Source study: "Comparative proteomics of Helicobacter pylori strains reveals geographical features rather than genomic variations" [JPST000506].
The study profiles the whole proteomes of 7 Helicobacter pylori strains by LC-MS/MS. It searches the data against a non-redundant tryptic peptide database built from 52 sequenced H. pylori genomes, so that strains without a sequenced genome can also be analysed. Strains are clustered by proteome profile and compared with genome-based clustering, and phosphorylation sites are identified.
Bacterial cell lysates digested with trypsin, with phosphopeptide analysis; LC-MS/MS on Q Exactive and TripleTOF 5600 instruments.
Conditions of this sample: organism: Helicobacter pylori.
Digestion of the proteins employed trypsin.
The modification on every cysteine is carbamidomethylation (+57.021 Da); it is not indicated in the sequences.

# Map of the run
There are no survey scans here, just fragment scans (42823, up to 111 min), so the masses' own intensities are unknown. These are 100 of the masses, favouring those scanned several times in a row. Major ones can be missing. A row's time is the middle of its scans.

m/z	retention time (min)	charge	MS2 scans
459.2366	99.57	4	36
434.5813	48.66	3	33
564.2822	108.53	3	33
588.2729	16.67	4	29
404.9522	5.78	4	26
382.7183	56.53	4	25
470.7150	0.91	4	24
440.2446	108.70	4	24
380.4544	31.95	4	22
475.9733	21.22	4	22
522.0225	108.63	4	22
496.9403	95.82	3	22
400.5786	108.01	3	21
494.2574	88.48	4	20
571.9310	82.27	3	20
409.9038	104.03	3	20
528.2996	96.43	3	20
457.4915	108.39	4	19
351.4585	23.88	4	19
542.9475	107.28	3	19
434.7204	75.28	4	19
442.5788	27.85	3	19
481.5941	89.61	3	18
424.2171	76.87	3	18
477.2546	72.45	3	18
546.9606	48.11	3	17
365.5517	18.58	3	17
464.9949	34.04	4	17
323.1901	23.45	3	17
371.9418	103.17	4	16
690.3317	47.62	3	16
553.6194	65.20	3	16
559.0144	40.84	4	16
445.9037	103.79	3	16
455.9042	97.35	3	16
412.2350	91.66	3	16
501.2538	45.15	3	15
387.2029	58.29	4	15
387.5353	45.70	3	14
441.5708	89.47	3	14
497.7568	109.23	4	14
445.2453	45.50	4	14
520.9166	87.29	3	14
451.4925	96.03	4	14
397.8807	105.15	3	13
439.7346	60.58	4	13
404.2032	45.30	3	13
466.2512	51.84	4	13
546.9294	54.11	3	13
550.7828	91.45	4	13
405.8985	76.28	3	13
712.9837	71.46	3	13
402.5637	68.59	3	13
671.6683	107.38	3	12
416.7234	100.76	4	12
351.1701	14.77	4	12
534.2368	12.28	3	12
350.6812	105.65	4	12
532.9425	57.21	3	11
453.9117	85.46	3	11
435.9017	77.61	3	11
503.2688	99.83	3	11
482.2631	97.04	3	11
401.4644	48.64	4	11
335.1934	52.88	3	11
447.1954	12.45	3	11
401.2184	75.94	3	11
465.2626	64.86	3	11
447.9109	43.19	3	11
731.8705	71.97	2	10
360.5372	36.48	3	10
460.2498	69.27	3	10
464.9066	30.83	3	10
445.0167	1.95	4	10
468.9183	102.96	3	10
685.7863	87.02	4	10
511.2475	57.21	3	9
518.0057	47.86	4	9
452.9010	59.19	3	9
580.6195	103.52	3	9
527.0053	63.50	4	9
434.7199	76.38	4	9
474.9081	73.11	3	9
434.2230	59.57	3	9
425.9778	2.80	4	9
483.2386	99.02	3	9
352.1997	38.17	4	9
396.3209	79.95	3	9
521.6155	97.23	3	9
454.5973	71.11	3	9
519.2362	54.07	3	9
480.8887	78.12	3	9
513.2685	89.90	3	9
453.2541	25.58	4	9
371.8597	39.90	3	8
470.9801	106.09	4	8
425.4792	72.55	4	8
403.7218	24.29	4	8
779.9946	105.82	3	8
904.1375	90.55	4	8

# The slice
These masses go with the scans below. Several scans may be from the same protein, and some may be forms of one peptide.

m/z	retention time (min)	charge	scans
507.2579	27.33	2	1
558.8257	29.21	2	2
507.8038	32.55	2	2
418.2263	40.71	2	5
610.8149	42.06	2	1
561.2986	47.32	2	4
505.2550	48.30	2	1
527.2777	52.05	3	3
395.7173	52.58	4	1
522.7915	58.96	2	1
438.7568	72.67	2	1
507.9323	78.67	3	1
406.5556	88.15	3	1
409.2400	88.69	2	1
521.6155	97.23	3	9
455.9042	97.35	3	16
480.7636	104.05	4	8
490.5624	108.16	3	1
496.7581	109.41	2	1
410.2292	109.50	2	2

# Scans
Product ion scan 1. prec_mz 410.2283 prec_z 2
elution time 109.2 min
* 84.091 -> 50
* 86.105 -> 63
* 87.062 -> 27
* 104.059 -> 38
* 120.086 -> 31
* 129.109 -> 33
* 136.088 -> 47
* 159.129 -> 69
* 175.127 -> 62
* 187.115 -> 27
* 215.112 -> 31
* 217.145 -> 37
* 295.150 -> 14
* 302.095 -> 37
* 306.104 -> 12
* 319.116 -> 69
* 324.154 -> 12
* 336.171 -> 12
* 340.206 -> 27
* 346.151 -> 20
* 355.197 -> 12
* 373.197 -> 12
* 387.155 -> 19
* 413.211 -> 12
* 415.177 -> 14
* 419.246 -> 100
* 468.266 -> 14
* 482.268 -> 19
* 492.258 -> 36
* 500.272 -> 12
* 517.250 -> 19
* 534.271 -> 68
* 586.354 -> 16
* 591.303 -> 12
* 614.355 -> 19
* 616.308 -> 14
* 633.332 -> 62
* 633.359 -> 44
Likeliest peptide: SVVDMIR (confidence 0.90)
Protein: Methyl-accepting chemotaxis protein (TlpA) (A0A6F8EBP9)
Ions assigned: 419.246 y3; 534.271 y4; 633.332 y5; 517.250 y4-17; 616.308 y5-17

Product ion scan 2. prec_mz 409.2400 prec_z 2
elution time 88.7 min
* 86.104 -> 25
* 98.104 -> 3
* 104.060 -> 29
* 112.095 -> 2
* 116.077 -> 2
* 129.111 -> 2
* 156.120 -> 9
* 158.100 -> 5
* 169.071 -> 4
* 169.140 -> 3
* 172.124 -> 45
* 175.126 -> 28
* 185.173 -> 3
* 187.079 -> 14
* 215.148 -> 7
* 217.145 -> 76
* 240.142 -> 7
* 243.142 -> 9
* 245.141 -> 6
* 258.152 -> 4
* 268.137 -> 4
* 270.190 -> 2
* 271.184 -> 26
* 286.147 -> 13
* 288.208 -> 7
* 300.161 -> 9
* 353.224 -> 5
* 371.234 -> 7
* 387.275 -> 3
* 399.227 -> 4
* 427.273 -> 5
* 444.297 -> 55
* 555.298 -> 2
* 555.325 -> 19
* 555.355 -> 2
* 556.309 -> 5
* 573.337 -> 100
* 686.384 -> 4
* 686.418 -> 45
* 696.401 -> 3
Likeliest peptide: MLEGVIR (confidence 0.99)
Protein: Large ribosomal subunit protein bL25 (rplY, P56078)
Ions assigned: 573.337 y5; 444.297 y4; 686.418 y6; 271.184 y2-17; 555.325 y5-18; 288.208 y2; 427.273 y4-17; 556.309 y5-17; 399.227 int(LEGV); 387.275 y3

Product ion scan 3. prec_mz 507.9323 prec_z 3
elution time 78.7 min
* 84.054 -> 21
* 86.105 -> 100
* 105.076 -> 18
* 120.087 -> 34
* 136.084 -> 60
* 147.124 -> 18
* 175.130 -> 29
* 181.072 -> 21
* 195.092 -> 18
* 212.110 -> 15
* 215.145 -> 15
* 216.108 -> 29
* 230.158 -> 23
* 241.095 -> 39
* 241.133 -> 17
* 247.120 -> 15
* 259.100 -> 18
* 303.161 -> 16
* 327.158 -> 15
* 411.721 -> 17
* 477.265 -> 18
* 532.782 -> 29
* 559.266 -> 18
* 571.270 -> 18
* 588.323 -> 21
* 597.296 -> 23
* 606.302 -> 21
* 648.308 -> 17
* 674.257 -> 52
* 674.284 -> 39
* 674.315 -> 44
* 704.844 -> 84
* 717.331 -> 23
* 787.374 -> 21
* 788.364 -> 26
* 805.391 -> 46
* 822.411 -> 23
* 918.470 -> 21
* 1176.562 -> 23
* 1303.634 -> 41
Likeliest peptide: ISQEELAQEYRR (confidence 0.90)
Protein: Peptidylprolyl isomerase (HGK51_04765, A0ABD7CCM7)
Ions assigned: 704.844 y11(2+); 805.391 y6-17; 1303.634 y10-18; 532.782 y8(2+); 597.296 y9(2+); 822.411 y6; 1176.562 y9-17; 606.302 y4-17; 918.470 y7-17; 477.265 y3-17; 411.721 y6(2+); 303.161 y4-18(2+)

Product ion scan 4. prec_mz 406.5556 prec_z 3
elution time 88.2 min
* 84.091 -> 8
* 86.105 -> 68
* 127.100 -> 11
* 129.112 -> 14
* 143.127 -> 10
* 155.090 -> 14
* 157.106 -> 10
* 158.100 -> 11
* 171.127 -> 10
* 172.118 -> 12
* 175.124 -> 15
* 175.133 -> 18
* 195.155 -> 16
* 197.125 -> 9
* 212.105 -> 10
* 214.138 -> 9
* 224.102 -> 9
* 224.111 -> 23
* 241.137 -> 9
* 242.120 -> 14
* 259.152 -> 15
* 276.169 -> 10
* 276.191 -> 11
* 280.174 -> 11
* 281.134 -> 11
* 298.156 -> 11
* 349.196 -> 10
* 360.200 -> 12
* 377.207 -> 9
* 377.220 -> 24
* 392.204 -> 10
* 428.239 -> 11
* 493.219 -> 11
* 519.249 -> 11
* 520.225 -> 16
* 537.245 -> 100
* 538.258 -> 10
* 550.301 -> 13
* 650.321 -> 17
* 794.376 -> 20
Likeliest peptide: VGIGPGSICTTR (confidence 0.90)
Protein: Inosine-5'-monophosphate dehydrogenase (guaB, P56088)
Ions assigned: 537.245 y4; 377.220 y3; 794.376 y7; 650.321 y5; 520.225 y4-17; 129.112 immonium R; 550.301 b7-18; 276.169 y2; 212.105 int(GPG)

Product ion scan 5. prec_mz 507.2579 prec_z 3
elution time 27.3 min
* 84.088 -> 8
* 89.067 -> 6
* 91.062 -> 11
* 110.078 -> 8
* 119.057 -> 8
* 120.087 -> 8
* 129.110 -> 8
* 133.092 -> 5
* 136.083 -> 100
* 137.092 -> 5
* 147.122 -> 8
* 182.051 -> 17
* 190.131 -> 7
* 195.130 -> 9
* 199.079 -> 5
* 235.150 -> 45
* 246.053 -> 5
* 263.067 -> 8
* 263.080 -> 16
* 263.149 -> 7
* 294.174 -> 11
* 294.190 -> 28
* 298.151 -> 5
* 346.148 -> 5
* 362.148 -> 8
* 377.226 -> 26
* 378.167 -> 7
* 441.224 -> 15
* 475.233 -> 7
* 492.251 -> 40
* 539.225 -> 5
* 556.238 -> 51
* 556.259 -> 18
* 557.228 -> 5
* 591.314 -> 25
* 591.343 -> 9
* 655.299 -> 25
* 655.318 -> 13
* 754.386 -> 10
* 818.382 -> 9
Likeliest peptide: none found

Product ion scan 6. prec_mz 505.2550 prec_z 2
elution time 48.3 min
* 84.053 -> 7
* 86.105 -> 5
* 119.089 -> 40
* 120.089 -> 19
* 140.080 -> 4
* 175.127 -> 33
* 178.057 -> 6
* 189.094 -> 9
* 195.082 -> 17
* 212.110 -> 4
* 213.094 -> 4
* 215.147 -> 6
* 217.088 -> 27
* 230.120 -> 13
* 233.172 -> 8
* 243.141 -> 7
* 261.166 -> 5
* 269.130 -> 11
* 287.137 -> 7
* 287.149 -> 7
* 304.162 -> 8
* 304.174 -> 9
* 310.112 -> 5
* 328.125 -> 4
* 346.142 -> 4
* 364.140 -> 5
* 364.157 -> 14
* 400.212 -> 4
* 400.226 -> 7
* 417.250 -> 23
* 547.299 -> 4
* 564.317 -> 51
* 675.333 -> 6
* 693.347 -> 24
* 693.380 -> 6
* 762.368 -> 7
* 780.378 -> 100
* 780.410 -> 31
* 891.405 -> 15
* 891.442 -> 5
Likeliest peptide: TQSEFLER (confidence 0.99)
Protein: Phosphogluconate dehydratase (edd, P56111)
Ions assigned: 780.378 y6; 564.317 y4; 693.347 y5; 417.250 y3; 891.405 y7-17; 304.162 y2; 287.137 y2-17; 400.226 y3-17; 762.368 y6-18; 675.333 y5-18

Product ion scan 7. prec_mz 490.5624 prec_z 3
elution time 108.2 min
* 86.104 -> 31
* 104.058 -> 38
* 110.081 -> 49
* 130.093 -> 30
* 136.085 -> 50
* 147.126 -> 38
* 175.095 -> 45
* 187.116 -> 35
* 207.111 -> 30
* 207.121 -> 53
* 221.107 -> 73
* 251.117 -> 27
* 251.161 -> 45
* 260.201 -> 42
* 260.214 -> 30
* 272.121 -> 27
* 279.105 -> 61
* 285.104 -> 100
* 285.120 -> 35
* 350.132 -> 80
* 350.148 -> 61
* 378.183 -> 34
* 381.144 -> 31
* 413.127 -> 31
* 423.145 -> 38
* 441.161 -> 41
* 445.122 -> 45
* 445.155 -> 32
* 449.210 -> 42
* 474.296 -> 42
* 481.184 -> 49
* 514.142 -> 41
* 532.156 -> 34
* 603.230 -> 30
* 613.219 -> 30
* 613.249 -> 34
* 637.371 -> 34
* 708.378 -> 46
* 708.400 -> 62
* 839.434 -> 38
Likeliest peptide: M(ox)HCSVMAYDVIK (confidence 0.99)
Protein: Nitrogen fixation protein NifU (F7218_00595, A0A7K1NYC8)
Ions assigned: 285.104 b2; 221.107 b2-64; 708.400 y6; 260.201 y2; 449.210 int(AYDV); 474.296 y4; 839.434 y7; 532.156 b4; 637.371 y5; 613.219 b5-18

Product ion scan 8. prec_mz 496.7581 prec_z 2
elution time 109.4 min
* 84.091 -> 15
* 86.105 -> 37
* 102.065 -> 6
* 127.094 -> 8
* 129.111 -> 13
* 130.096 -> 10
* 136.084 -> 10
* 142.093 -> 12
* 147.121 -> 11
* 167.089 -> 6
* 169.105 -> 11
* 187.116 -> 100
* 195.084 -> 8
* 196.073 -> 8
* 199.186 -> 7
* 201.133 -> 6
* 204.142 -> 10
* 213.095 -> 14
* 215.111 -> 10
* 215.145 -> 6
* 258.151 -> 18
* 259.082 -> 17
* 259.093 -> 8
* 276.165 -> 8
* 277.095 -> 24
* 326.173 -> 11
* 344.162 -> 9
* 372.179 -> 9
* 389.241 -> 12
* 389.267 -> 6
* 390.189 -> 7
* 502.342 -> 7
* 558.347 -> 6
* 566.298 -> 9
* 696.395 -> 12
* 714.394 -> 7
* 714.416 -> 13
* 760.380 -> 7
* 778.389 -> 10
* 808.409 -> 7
Likeliest peptide: DVEM(ox)ILEK (confidence 0.90)
Protein: Beta-ketoacyl-[acyl-carrier-protein] synthase III (fabH, O24994)
Ions assigned: 389.241 y3; 778.389 y6; 760.380 y6-18

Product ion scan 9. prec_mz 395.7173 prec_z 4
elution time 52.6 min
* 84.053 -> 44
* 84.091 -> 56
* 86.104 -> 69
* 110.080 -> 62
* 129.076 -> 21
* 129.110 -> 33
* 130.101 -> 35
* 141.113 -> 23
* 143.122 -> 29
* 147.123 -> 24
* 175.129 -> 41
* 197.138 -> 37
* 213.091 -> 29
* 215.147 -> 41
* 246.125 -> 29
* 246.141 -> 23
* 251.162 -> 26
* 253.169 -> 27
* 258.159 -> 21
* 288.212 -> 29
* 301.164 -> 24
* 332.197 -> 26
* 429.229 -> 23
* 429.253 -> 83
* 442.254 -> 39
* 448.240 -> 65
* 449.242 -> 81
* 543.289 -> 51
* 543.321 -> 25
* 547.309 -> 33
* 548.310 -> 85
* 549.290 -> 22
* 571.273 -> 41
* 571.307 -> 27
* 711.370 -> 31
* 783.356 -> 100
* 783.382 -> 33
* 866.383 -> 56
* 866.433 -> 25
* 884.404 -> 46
Likeliest peptide: GLRDEPDTPAVPGQK (confidence 0.90)
Protein: Nitrogen fixation protein NifU (F7218_00595, A0A7K1NYC8)
Ions assigned: 783.356 b7; 429.253 y4; 866.383 b8-18; 884.404 b8; 571.273 b5; 332.197 y3

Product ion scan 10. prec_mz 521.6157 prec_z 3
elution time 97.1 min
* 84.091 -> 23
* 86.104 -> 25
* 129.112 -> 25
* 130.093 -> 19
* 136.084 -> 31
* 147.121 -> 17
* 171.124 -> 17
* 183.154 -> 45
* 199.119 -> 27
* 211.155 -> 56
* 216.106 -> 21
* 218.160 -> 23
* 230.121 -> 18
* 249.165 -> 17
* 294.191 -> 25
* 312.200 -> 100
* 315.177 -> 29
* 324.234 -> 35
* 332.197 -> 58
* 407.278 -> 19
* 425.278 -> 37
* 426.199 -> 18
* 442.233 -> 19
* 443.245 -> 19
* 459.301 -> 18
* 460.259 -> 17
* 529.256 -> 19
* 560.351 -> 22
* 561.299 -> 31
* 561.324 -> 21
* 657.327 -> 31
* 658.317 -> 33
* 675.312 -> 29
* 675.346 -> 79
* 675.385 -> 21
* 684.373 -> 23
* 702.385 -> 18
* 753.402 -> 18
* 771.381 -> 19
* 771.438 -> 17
Likeliest peptide: TPLLYGGSVNTQNAK (confidence 0.90)
Protein: Triosephosphate isomerase (tpiA, P56076)
Ions assigned: 675.346 y6; 332.197 y3; 425.278 b4; 658.317 y6-17; 561.299 y5; 657.327 y6-18; 684.373 b7-18; 702.385 b7; 460.259 y4

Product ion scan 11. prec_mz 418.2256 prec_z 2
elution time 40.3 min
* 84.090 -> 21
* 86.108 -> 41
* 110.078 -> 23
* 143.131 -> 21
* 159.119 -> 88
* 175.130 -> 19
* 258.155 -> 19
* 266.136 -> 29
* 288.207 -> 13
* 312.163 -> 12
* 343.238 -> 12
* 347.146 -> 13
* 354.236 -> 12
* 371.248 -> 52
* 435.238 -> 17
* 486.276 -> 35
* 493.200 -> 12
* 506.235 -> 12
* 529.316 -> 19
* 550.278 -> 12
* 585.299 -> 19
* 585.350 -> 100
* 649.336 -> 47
Likeliest peptide: SVVDM(ox)IR (confidence 0.90)
Protein: Methyl-accepting chemotaxis protein (TlpA) (A0A6F8EBP9)
Ions assigned: 649.336 y5; 435.238 y3; 288.207 y2

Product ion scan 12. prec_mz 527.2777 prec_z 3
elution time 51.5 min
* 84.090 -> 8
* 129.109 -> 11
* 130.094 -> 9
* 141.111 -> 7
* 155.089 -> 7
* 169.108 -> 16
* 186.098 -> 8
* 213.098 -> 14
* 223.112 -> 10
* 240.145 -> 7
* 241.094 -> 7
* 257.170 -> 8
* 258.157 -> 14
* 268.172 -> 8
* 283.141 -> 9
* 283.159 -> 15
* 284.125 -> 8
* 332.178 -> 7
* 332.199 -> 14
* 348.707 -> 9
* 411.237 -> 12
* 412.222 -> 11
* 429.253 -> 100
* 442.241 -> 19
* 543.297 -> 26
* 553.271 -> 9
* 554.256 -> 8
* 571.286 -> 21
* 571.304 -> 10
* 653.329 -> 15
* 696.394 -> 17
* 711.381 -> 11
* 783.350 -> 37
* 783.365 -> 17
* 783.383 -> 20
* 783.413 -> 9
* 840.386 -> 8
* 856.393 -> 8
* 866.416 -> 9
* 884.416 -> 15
The same neutral mass as scan 9, in a different charge state. Recurring here: that scan's b5, b7, b8 and y3.
Likeliest peptide: GLRDEPDTPAVPGQK (confidence 0.99)
Protein: Nitrogen fixation protein NifU (F7218_00595, A0A7K1NYC8)
Ions assigned: 571.286 b5; 442.241 b4; 783.365 b7; 653.329 b13(2+); 884.416 b8; 332.199 y3; 411.237 y4-18; 412.222 y4-17; 553.271 b5-18; 283.141 int(PGQ); 348.707 y7(2+); 554.256 b5-17

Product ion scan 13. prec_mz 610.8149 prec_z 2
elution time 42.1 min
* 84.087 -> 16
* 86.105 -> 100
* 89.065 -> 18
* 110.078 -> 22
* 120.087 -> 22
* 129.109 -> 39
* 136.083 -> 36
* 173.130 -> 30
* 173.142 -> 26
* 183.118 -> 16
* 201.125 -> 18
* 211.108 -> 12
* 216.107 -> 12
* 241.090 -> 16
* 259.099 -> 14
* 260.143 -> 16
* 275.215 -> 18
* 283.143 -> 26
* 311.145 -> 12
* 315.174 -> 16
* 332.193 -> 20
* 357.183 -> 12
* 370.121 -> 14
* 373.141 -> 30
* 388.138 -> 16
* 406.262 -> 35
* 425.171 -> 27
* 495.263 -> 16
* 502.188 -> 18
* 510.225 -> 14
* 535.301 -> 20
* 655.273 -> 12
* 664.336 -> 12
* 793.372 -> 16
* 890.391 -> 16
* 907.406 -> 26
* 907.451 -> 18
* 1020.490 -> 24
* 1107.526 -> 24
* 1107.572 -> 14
Likeliest peptide: ISLNEEEMKK (confidence 0.99)
Protein: Peptidylprolyl isomerase (HGK51_04765, A0ABD7CCM7)
Ions assigned: 173.130 a2; 907.406 y7; 1020.490 y8; 1107.526 y9; 535.301 y4; 201.125 b2; 793.372 y6; 890.391 y7-17; 664.336 y5

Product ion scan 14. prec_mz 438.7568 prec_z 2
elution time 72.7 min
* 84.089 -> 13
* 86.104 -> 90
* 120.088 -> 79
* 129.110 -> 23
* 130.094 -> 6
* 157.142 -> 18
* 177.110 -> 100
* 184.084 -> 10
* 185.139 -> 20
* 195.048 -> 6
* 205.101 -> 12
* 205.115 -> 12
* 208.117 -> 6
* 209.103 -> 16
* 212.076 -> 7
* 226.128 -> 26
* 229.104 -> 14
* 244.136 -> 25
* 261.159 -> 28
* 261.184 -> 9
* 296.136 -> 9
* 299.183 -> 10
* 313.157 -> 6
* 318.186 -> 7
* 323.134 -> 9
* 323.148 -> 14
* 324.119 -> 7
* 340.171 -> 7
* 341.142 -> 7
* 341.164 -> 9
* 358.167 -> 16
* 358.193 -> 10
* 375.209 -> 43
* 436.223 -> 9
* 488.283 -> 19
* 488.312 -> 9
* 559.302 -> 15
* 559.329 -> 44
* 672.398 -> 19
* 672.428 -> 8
Likeliest peptide: GFIAINNK (confidence 0.98)
Protein: Peptidylprolyl isomerase (HGK51_04765, A0ABD7CCM7)
Ions assigned: 559.329 y5; 375.209 y3; 261.159 y2; 244.136 y2-17; 488.283 y4; 205.101 b2; 318.186 b3

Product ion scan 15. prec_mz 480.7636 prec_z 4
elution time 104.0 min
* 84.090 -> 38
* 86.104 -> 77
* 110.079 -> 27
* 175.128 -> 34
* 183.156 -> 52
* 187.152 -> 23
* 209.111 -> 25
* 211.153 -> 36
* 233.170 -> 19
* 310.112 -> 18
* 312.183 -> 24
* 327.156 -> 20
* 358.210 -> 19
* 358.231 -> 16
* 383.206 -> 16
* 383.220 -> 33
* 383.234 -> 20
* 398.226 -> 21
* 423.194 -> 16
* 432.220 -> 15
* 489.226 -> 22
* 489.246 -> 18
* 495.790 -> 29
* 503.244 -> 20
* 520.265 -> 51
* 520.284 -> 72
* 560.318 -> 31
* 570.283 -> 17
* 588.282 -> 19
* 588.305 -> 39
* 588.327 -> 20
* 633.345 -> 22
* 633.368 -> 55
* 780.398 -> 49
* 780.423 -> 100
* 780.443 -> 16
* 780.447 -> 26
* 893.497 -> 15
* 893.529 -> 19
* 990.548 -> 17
Likeliest peptide: KSESGVINDPIFIHAHR (confidence 0.99)
Protein: Inosine-5'-monophosphate dehydrogenase (guaB, P56088)
Ions assigned: 780.423 y6; 633.368 y5; 520.265 y4; 588.305 b6; 383.220 y3; 495.790 y8(2+); 312.183 y2; 489.226 b5; 503.244 y4-17; 570.283 b6-18; 990.548 y8; 893.497 y7

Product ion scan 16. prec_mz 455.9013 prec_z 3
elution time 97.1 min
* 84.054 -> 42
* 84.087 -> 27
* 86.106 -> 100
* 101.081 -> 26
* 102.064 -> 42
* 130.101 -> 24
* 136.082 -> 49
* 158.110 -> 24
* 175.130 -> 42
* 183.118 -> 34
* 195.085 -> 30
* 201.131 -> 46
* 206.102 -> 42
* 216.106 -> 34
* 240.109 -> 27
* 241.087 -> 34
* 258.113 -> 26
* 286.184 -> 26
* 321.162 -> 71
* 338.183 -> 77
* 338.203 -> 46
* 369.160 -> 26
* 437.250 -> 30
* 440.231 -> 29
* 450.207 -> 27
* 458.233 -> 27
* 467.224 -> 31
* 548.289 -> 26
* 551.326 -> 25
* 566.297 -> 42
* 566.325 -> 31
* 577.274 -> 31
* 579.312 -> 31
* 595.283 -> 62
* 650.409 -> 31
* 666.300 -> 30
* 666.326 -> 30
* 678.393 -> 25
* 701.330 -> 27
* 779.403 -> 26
Likeliest peptide: ISQEELAQEYR (confidence 0.99)
Protein: Peptidylprolyl isomerase (HGK51_04765, A0ABD7CCM7)
Ions assigned: 338.183 y2; 595.283 y4; 467.224 y3; 577.274 y4-18; 666.326 y5; 779.403 y6

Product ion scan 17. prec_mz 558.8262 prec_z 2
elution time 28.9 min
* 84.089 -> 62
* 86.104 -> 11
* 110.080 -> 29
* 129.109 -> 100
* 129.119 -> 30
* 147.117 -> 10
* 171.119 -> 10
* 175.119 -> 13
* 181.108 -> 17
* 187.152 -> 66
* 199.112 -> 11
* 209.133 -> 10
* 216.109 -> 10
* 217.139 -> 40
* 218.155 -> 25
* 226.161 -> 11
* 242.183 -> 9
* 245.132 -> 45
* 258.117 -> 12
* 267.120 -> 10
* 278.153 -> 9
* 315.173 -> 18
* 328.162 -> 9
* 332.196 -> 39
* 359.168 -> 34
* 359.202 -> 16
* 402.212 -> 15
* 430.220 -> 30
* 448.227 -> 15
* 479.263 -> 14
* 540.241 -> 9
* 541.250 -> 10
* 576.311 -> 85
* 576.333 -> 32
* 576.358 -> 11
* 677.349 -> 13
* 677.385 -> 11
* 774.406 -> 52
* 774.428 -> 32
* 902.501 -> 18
Likeliest peptide: TLKPTPFNAK (confidence 0.99)
Protein: Beta-ketoacyl-[acyl-carrier-protein] synthase III (fabH, O24994)
Ions assigned: 576.311 y5; 774.406 y7; 332.196 y3; 359.168 int(PFN); 902.501 y8; 479.263 y4; 677.349 y6

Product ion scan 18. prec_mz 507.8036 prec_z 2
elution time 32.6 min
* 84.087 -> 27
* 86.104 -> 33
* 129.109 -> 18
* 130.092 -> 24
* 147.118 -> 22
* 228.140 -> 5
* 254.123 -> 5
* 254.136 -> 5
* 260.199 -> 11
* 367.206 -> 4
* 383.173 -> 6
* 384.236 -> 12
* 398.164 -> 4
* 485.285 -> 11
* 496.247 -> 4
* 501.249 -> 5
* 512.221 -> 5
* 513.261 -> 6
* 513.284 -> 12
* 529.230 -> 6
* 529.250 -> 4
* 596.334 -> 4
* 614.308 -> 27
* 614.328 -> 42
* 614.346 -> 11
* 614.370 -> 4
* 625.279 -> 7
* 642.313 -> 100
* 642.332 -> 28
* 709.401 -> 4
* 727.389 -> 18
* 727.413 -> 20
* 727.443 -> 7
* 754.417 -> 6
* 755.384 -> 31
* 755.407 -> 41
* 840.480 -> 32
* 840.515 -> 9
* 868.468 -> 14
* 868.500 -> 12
Likeliest peptide: INREELLK (confidence 0.95)
Protein: Phosphogluconate dehydratase (edd, P56111)
Ions assigned: 642.313 b5; 614.328 a5; 755.407 b6; 727.413 a6; 384.236 b3; 868.500 b7; 513.284 b4; 614.346 y5-17; 260.199 y2; 485.285 a4; 228.140 b2; 496.247 b4-17; 367.206 b3-17

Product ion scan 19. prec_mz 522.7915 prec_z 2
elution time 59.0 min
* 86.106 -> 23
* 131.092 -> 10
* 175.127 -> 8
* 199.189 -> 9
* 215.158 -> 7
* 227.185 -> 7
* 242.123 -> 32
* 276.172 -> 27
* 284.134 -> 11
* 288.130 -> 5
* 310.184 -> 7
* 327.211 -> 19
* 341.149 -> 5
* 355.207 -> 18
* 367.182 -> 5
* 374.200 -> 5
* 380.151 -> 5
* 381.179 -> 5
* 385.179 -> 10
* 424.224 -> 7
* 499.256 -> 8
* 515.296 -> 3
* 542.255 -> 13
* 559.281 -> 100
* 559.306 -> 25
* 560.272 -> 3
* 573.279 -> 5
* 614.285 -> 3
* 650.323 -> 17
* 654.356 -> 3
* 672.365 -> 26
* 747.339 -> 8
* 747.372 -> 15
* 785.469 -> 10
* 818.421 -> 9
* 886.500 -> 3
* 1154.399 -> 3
Likeliest peptide: SATLIPGETR (confidence 0.90)
Protein: a variant or close relative of Endolytic murein transglycosylase (mltG, A0ABD7CCF3)
Ions assigned: 559.281 y5; 276.172 y2; 672.365 y6; 542.255 y5-17; 886.500 y8; 654.356 y6-18

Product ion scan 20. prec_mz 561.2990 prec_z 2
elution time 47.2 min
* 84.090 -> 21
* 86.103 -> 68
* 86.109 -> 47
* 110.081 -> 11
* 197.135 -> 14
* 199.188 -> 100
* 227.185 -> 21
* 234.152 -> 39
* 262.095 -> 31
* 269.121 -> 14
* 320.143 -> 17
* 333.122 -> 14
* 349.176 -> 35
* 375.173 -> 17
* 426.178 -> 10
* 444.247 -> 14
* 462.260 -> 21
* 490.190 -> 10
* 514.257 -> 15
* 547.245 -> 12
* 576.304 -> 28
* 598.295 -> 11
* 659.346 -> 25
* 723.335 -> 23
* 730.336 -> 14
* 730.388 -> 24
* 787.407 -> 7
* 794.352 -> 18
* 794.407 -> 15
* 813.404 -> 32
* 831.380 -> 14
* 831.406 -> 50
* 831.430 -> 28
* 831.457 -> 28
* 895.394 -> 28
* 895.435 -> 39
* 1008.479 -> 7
Likeliest peptide: IITAM(ox)NLDSK (confidence 0.99)
Protein: Methyl-accepting chemotaxis protein (TlpA) (A0A6F8EBP9)
Ions assigned: 895.435 y8; 349.176 y3; 831.430 y8-64; 576.304 y5; 659.346 y6-64; 723.335 y6; 462.260 y4; 444.247 y4-18

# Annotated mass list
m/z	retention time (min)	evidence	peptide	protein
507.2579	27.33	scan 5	no label	-
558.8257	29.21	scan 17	TLKPTPFNAK	fabH
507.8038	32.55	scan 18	INREELLK	edd
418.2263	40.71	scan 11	SVVDM(ox)IR	Methyl-accepting chemotaxis protein (TlpA) (A0A6F8EBP9)
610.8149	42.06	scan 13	ISLNEEEMKK	Peptidylprolyl isomerase (A0ABD7CCM7)
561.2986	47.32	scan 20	IITAM(ox)NLDSK	Methyl-accepting chemotaxis protein (TlpA) (A0A6F8EBP9)
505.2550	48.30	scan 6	TQSEFLER	edd
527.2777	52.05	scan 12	GLRDEPDTPAVPGQK	Nitrogen fixation protein NifU (A0A7K1NYC8)
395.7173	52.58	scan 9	GLRDEPDTPAVPGQK	Nitrogen fixation protein NifU (A0A7K1NYC8)
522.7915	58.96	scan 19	SATLIPGETR	a variant or close relative of mltG
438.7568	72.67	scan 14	GFIAINNK	Peptidylprolyl isomerase (A0ABD7CCM7)
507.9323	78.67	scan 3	ISQEELAQEYRR	Peptidylprolyl isomerase (A0ABD7CCM7)
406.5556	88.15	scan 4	VGIGPGSICTTR	guaB
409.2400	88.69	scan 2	MLEGVIR	rplY
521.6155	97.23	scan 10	TPLLYGGSVNTQNAK	tpiA
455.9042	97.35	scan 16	ISQEELAQEYR	Peptidylprolyl isomerase (A0ABD7CCM7)
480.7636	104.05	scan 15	KSESGVINDPIFIHAHR	guaB
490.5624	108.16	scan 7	M(ox)HCSVMAYDVIK	Nitrogen fixation protein NifU (A0A7K1NYC8)
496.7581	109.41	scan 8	DVEM(ox)ILEK	fabH
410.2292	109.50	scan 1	SVVDMIR	Methyl-accepting chemotaxis protein (TlpA) (A0A6F8EBP9)

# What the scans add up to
- Scans 1, 11 and 20: 2 peptides of Methyl-accepting chemotaxis protein (TlpA) (A0A6F8EBP9). These scans cover residues 53-62 and 486-492 of its 612 residues.
- Scans 3, 13, 14 and 16: 4 peptides of Peptidylprolyl isomerase (HGK51_04765, A0ABD7CCM7). These scans cover residues 51-62, 203-212 and 426-433 of its 487 residues.
- Scans 4 and 15: 2 peptides of Inosine-5'-monophosphate dehydrogenase (guaB, P56088). These scans cover residues 87-103 and 292-303 of its 481 residues.
- Scans 6 and 18: 2 peptides of Phosphogluconate dehydratase (edd, P56111). These scans cover residues 202-209 and 452-459 of its 608 residues.
- Scans 7, 9 and 12: 2 peptides of Nitrogen fixation protein NifU (F7218_00595, A0A7K1NYC8). These scans cover residues 114-140 of its 326 residues.
- Scans 8 and 17: 2 peptides of Beta-ketoacyl-[acyl-carrier-protein] synthase III (fabH, O24994). These scans cover residues 199-208 and 234-241 of its 331 residues.